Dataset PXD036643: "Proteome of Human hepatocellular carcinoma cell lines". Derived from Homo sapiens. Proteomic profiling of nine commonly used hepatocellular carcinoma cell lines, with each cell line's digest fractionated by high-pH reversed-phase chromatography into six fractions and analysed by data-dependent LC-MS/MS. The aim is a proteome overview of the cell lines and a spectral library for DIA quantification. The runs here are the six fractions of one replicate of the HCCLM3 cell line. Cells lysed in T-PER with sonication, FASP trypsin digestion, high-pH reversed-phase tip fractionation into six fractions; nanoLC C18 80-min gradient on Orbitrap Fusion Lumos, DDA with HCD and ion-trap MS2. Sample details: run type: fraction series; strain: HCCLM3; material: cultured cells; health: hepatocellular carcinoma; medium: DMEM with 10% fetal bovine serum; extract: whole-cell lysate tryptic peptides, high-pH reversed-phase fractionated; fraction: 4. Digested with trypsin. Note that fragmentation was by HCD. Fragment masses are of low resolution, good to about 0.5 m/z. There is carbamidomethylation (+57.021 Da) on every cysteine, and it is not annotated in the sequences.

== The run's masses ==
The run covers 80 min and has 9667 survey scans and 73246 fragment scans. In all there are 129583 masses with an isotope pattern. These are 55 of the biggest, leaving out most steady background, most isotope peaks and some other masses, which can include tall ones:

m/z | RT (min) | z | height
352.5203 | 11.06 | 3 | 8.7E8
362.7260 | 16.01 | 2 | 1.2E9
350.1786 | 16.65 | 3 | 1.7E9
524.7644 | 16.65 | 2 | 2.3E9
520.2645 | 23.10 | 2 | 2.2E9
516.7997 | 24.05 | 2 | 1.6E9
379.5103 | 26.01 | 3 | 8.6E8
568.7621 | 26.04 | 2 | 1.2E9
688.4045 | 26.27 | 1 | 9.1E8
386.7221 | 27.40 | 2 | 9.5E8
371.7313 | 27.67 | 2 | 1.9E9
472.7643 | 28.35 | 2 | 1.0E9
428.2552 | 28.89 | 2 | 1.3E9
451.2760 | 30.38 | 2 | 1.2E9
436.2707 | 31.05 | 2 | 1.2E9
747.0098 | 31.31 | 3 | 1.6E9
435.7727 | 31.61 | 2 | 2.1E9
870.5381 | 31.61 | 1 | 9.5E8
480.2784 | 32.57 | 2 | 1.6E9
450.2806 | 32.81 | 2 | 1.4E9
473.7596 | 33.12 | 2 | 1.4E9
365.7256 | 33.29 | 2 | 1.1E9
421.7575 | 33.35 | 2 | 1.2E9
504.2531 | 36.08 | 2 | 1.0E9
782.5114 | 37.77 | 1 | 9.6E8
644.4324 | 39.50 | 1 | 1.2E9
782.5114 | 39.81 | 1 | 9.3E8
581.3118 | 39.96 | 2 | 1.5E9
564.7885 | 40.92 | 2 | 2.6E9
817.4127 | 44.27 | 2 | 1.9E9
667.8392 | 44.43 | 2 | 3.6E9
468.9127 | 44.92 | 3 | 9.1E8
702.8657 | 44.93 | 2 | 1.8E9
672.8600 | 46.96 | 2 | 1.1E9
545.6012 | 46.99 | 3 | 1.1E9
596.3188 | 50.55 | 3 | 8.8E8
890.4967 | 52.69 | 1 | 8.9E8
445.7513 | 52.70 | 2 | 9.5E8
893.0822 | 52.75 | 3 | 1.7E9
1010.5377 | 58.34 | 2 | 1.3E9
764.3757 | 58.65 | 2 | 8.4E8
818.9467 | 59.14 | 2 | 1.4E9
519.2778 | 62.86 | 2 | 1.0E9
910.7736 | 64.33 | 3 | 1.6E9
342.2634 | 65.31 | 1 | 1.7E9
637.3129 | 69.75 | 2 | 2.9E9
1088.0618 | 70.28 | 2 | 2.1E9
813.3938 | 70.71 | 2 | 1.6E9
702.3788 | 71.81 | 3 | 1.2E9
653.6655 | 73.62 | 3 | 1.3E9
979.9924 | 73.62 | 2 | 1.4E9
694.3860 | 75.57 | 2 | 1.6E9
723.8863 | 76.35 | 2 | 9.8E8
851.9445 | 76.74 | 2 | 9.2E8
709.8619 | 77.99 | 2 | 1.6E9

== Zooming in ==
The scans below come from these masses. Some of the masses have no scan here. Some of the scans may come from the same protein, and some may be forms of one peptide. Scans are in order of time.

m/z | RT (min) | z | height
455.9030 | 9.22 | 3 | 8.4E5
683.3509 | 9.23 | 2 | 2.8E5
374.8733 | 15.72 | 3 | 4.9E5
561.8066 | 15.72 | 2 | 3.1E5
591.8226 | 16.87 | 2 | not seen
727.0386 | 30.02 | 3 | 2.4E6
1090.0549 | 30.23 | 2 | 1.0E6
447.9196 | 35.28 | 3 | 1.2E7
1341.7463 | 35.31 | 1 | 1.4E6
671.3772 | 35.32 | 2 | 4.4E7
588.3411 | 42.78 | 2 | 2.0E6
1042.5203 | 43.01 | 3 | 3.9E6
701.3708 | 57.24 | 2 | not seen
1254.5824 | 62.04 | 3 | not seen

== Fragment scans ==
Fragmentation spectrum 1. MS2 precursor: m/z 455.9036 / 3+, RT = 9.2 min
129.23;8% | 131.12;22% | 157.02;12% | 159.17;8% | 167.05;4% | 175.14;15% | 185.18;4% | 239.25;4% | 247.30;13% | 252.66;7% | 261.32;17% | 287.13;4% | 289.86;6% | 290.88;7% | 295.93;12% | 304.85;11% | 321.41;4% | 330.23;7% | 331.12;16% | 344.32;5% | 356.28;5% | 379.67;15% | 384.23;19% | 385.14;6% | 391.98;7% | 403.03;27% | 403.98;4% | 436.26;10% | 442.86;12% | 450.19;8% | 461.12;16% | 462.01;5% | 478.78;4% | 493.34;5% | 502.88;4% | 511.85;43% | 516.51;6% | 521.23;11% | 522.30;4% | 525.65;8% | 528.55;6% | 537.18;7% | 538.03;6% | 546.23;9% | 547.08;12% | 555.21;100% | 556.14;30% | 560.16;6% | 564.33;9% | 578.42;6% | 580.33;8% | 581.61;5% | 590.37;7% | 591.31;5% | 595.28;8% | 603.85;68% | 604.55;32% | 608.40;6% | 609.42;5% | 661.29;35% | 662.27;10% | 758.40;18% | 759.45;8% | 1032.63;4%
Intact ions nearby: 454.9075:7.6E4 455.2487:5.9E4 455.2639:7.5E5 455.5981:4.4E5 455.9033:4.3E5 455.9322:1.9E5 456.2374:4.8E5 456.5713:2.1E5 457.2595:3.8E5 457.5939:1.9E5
Assigned peaks: 157.02 [y1-H2O]; 175.14 [y1]; 261.32 [b4^2+]; 304.85 [b5^2+]; 331.12 [y6^2+ or y3-H2O]; 356.28 [a3]; 379.67 [y7^2+]; 384.23 [b3]; 385.14 [b3 iso1]; 436.26 [y4]; 493.34 [a4]; 521.23 [b4]; 522.30 [b4 iso1]; 546.23 [y5-H2O]; 564.33 [y5]; 580.33 [a5]; 590.37 [b5-H2O]; 608.40 [b5]; 661.29 [y6]; 662.27 [y6 iso1]; 758.40 [y7]; 759.45 [y7 iso1]
First choice: RLNHSPPQSSSR
Est. probability: 0.99
Alternatives: none

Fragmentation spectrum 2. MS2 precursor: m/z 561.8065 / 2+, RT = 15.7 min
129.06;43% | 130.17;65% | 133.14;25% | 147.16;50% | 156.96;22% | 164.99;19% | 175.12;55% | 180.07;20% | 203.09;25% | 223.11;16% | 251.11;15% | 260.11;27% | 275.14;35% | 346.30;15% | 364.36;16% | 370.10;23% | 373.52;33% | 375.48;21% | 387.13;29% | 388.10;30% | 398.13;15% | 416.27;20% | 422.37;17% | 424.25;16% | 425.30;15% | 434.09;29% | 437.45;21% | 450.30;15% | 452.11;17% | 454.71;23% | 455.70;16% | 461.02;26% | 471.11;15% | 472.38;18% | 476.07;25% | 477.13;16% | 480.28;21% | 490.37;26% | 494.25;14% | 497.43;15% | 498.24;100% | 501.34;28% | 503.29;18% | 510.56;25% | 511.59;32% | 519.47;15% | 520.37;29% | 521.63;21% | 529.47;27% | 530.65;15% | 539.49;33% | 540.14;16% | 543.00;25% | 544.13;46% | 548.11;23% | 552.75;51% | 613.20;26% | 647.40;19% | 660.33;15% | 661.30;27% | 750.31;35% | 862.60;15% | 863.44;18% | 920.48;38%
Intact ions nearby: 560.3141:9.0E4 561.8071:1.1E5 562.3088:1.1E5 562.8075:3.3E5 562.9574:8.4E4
Assigned peaks: 129.06 [y1-H2O]; 147.16 [y1]; 175.12 [a2]; 203.09 [b2]; 260.11 [y2]; 373.52 [y3]; 461.02 [y7^2+]; 476.07 [b4]; 511.59 [y8^2+]; 552.75 [precursor-H2O^2+]; 613.20 [b5]; 647.40 [y5]; 750.31 [b6]; 863.44 [b7]; 920.48 [y7]
First choice: TTCIHHIIK
Est. probability: 0.99
Alternatives: none

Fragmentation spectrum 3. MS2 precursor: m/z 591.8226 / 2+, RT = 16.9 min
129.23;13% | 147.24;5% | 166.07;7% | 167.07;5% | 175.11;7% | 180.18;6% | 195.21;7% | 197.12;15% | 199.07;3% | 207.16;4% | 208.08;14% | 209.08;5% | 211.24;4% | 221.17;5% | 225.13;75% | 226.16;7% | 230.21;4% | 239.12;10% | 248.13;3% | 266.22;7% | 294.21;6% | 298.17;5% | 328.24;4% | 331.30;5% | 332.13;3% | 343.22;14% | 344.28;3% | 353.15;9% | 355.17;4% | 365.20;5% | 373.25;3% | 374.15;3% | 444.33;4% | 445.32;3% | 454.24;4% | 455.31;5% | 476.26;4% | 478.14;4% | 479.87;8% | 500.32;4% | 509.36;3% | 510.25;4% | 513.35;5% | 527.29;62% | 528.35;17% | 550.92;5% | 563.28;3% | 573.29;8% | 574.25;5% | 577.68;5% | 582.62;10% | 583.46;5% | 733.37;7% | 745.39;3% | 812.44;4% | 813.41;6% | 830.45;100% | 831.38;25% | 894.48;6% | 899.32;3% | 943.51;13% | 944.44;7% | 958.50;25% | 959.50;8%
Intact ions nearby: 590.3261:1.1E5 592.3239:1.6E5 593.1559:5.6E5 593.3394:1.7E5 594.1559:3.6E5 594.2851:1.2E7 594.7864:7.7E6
Assigned peaks: 175.11 [y1]; 197.12 [a2]; 207.16 [b2-H2O]; 208.08 [b2-NH3]; 225.13 [b2]; 353.15 [b3]; 476.26 [y4]; 582.62 [precursor-H2O^2+]; 733.37 [y7]; 812.44 [y8-H2O]; 813.41 [y8-NH3]; 830.45 [y8]; 831.38 [y8 iso1]; 958.50 [y9]; 959.50 [y9 iso1]
First choice: SHKPSGLVMAR
Est. probability: 0.99
Alternatives: none

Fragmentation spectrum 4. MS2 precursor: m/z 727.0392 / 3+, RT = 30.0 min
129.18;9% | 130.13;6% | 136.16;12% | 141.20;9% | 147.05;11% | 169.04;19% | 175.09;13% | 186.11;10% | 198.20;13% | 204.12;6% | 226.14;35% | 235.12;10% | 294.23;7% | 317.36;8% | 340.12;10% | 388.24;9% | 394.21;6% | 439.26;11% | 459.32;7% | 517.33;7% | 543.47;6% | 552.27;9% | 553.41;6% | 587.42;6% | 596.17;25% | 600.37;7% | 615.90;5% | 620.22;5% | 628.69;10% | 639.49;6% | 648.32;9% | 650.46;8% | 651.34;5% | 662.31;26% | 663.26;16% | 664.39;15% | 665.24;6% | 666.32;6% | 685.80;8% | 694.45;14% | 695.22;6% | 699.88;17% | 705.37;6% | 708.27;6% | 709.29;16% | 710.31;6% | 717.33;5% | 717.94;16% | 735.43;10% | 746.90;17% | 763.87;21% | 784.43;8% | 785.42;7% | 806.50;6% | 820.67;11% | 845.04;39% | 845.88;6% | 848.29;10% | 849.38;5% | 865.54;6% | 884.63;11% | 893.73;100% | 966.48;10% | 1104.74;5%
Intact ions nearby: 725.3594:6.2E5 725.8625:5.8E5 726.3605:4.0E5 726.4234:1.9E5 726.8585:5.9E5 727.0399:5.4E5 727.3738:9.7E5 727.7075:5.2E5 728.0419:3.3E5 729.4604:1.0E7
Assigned peaks: 129.18 [y1-H2O]; 141.20 [a2]; 147.05 [y1]; 169.04 [b2]; 294.23 [y7^2+]; 317.36 [y3]; 388.24 [y4]; 394.21 [b4]; 459.32 [y5]; 587.42 [y7]; 596.17 [y17^3+]; 620.22 [y12^2+]; 746.90 [y14^2+]; 784.43 [b8]; 845.04 [y16^2+]; 884.63 [y17-H2O^2+]; 893.73 [y17^2+]
First choice: PAPQPPVPRPEHCEGAAAGLK
Est. probability: 0.98
Alternatives: none

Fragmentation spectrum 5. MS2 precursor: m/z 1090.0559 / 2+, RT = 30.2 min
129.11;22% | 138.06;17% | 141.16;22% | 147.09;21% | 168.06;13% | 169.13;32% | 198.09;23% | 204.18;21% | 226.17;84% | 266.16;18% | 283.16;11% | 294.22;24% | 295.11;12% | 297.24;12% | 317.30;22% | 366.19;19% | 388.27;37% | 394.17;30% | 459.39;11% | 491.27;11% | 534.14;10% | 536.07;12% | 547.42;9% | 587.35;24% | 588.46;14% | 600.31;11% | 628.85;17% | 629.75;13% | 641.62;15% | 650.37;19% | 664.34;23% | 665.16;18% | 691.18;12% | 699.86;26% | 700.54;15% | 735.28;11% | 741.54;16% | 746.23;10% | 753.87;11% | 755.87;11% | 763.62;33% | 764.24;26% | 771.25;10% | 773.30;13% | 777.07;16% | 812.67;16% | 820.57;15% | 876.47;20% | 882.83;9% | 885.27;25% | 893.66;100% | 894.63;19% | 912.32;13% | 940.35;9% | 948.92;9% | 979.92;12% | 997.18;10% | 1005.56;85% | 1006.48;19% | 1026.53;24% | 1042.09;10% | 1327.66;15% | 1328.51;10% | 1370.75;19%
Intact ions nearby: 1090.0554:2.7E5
Same neutral mass as scan 4, in a different charge state and at about the same time. Recurring here: that scan's b2, b4, y1, y3, y4, y5, y7 and y17^2+.
Assigned peaks: 129.11 [y1-H2O]; 141.16 [a2]; 147.09 [y1]; 169.13 [b2]; 266.16 [b3]; 317.30 [y3]; 366.19 [a4]; 388.27 [y4]; 394.17 [b4]; 459.39 [y5]; 491.27 [b5]; 587.35 [y7]; 876.47 [y9]; 893.66 [y17^2+]
First choice: PAPQPPVPRPEHCEGAAAGLK
Est. probability: 0.99
Alternatives: none

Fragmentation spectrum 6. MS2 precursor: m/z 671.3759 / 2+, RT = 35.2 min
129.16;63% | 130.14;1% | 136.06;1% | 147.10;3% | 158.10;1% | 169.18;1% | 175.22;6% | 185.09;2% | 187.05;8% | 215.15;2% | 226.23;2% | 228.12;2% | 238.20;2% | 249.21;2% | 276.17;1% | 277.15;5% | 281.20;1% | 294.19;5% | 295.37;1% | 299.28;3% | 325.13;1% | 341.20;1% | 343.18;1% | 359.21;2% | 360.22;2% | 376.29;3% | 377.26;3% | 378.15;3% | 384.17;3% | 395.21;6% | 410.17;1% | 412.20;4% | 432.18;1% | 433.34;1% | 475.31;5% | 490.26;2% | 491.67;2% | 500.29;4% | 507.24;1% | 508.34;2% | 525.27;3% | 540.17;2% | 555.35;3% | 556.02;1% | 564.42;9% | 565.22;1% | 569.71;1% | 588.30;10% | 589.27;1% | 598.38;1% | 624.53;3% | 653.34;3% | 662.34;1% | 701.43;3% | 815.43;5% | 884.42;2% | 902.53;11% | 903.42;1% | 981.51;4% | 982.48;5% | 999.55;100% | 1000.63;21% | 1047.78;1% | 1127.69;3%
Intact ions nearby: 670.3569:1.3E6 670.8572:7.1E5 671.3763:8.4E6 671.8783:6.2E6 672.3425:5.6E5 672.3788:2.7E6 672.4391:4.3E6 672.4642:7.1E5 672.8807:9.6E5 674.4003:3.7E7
Assigned peaks: 175.22 [y1]; 187.05 [a2]; 359.21 [y3-NH3]; 376.29 [y3]; 412.20 [a4]; 475.31 [y4]; 500.29 [y9^2+]; 564.42 [y10^2+]; 588.30 [y5]; 589.27 [y5 iso1]; 701.43 [y6]; 815.43 [y7]; 884.42 [y8-H2O]; 902.53 [y8]; 903.42 [y8 iso1]; 981.51 [y9-H2O]; 982.48 [y9-NH3]; 999.55 [y9]; 1000.63 [y9 iso1]; 1127.69 [y10]
First choice: DVKPSNILVNSR
Est. probability: 0.99
Alternatives: none

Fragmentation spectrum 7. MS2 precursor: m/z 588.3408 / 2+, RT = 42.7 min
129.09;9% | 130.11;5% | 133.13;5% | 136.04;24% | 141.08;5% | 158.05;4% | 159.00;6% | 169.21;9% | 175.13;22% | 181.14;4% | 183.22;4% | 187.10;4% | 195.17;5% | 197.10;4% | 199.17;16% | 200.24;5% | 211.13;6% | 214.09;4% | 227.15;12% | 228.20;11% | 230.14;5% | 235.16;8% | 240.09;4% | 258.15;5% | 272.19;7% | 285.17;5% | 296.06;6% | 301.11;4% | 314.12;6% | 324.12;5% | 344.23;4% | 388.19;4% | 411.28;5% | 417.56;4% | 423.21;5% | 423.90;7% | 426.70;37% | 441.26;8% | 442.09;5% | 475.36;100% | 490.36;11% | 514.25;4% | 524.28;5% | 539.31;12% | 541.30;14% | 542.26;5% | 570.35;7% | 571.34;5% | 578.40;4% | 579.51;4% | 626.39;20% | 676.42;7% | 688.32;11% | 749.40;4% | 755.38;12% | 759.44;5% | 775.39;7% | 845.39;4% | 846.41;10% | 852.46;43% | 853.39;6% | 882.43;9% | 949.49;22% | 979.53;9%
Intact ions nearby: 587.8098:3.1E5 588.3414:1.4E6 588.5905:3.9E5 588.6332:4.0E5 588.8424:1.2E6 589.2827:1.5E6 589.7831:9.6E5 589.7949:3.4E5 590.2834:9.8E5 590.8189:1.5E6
Assigned peaks: 158.05 [y1-NH3]; 175.13 [y1]; 199.17 [a2]; 227.15 [b2]; 324.12 [b3]; 426.70 [y8^2+]; 475.36 [y9^2+]; 539.31 [y5]; 626.39 [y6]; 755.38 [y7]; 852.46 [y8]; 853.39 [y8 iso1]; 949.49 [y9]
First choice: LLPPESPGPLR
Est. probability: 0.99
Alternatives: none

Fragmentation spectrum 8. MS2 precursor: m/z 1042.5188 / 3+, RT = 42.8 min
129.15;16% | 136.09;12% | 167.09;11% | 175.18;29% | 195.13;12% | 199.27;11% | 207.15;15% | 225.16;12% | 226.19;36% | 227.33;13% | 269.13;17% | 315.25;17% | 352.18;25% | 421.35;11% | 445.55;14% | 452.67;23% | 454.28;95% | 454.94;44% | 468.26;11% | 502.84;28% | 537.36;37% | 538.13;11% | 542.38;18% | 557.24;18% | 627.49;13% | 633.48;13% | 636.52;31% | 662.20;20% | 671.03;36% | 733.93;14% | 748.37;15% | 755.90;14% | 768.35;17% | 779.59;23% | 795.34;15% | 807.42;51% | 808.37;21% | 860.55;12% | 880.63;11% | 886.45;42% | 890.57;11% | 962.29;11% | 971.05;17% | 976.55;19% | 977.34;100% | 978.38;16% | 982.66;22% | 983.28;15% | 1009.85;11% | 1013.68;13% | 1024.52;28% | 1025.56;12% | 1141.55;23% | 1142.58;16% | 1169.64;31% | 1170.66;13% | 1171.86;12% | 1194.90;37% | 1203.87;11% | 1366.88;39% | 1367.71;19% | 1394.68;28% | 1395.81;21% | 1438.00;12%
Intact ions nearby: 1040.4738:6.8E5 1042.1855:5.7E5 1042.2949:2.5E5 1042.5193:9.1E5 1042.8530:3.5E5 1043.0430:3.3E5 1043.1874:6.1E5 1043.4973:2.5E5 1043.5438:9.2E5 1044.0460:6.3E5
Assigned peaks: 175.18 [y1]; 557.24 [y15^3+]; 733.93 [y13^2+]; 768.35 [b6]; 779.59 [b13^2+]; 982.66 [y8]; 1141.55 [b9-H2O]
First choice: MKFDVFEDFISPTTAAQTLLFTACSKR isolated at M+1
Est. probability: 0.30
Alternatives: none

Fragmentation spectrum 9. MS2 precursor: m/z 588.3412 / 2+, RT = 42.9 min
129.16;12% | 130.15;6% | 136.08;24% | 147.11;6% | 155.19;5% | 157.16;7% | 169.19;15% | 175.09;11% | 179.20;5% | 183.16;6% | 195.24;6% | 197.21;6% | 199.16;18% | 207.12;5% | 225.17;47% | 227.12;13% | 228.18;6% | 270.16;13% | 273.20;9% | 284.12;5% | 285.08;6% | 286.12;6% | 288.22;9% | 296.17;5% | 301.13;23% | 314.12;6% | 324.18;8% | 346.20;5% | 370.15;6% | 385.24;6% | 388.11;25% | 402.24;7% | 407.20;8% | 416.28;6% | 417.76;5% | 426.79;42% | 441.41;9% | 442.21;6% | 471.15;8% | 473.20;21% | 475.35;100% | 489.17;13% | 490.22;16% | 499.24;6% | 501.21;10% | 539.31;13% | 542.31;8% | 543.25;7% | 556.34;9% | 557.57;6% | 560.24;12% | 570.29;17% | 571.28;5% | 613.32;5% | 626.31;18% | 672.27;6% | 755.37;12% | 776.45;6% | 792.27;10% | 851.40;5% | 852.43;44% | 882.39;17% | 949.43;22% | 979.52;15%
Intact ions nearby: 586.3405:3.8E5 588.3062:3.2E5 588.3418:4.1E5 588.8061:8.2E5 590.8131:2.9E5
Same precursor as scan 7 and at about the same time. The peaks in common include that scan's y1, y5, y6, y7, y8, y8^2+, y9 and y9^2+.
Assigned peaks: 157.16 [y1-H2O]; 175.09 [y1]; 199.16 [a2]; 227.12 [b2]; 270.16 [y2-H2O or y5^2+]; 288.22 [y2]; 296.17 [a3]; 324.18 [b3]; 385.24 [y3]; 426.79 [y8^2+]; 442.21 [y4]; 475.35 [y9^2+]; 539.31 [y5]; 626.31 [y6]; 755.37 [y7]; 852.43 [y8]; 949.43 [y9]
First choice: LLPPESPGPLR
Est. probability: 0.99
Alternatives: none

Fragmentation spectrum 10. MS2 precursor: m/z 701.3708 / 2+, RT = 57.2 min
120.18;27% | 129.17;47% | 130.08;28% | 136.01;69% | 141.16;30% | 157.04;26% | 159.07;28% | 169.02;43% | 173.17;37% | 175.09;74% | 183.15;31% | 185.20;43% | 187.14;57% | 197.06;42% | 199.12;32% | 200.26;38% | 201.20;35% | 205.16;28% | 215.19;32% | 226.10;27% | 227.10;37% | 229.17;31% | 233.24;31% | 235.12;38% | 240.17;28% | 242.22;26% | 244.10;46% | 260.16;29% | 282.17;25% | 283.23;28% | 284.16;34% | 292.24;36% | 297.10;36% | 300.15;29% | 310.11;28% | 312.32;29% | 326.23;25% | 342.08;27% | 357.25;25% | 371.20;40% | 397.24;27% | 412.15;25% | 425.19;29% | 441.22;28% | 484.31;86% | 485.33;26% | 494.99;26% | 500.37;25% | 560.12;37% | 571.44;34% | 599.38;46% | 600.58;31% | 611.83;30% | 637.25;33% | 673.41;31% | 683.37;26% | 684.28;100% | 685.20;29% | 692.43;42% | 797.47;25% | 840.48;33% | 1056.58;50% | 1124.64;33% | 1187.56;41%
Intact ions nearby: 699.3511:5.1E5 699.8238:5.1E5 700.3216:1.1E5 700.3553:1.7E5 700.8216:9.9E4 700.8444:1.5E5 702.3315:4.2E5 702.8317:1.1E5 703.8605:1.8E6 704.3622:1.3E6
Assigned peaks: 157.04 [y1-H2O]; 175.09 [y1]; 187.14 [a2]; 197.06 [b2-H2O]; 215.19 [b2]; 371.20 [y3]; 484.31 [y4]; 485.33 [y4 iso1]; 599.38 [y5]; 692.43 [precursor-H2O^2+]; 840.48 [y7]; 1056.58 [y9]; 1187.56 [y10]
First choice: ITMSEQLDLPVR
Est. probability: 0.99
Alternatives: none

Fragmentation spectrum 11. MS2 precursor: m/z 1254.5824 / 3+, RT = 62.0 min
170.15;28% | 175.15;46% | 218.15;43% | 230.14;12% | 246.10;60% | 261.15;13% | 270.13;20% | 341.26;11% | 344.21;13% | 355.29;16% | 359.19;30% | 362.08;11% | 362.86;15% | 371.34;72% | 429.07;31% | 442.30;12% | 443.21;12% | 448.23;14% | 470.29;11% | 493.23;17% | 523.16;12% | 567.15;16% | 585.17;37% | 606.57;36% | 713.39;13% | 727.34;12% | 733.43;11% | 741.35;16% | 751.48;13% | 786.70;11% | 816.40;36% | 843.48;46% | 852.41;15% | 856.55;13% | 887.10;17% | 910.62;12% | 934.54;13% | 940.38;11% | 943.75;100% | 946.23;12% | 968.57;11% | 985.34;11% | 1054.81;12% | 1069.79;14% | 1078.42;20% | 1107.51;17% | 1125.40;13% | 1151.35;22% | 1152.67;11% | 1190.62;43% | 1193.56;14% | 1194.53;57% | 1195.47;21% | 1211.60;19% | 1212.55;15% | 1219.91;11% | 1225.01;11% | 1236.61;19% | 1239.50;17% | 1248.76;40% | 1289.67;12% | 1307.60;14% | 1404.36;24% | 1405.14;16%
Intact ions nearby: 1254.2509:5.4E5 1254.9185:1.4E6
Assigned peaks: 175.15 [y1]; 218.15 [a2]; 246.10 [b2]; 270.13 [y2-H2O]; 341.26 [b3-H2O]; 359.19 [b3]; 371.34 [y5^2+]; 429.07 [y6^2+]; 442.30 [b4-H2O]; 443.21 [b4-NH3]; 448.23 [y3]; 493.23 [y7^2+]; 585.17 [y4]; 606.57 [y9^2+]; 733.43 [b6-H2O]; 741.35 [y5]; 751.48 [b6]; 843.48 [y13^2+]; 852.41 [b14^2+]; 856.55 [y6]; 887.10 [y14^2+]; 934.54 [y15-H2O^2+]; 943.75 [y15^2+]; 985.34 [y7]; 1193.56 [y9-H2O]; 1194.53 [y9-NH3]; 1195.47 [y9-NH3 iso1]; 1211.60 [y9]; 1212.55 [y9 iso1]; 1307.60 [y10-NH3]
First choice: NMITQYWPDRETAPGDISPYTIPEEDRHCIR isolated at M+1
Est. probability: 0.98
Alternatives: none

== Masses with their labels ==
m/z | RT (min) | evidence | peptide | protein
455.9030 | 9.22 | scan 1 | RLNHSPPQSSSR | RBM26
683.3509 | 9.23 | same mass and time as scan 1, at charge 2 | RLNHSPPQSSSR | RBM26
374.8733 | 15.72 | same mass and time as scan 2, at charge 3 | TTCIHHIIK | IPO7
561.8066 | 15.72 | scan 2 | TTCIHHIIK | IPO7
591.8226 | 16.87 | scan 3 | SHKPSGLVMAR | MAP2K1
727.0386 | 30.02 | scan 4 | PAPQPPVPRPEHCEGAAAGLK | ZNRD2
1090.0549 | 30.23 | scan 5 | PAPQPPVPRPEHCEGAAAGLK | ZNRD2
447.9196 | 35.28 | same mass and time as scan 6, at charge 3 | DVKPSNILVNSR | MAP2K1 (or a close relative)
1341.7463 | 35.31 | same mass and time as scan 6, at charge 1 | DVKPSNILVNSR | MAP2K1 (or a close relative)
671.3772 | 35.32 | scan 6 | DVKPSNILVNSR | MAP2K1 (or a close relative)
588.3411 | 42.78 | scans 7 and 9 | LLPPESPGPLR | SCRIB
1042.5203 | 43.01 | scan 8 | MKFDVFEDFISPTTAAQTLLFTACSKR isolated at M+1 (only a guess) | IPO7, if the peptide is right
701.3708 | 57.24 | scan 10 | ITMSEQLDLPVR | IPO7
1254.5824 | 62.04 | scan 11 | NMITQYWPDRETAPGDISPYTIPEEDRHCIR isolated at M+1 | IPO7

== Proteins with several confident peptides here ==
- Scans 2, 10 and 11: 3 peptides of Importin-7 (IPO7, O95373). These scans cover residues 42-53, 62-92 and 111-119 of its 1038 residues. Scan 8 may belong here too.
- Scans 3 and 6: 2 peptides of Dual specificity mitogen-activated protein kinase kinase 1 (MAP2K1, Q02750). These scans cover residues 86-96 and 190-201 of its 393 residues. 1 of the peptides could also come from a close relative.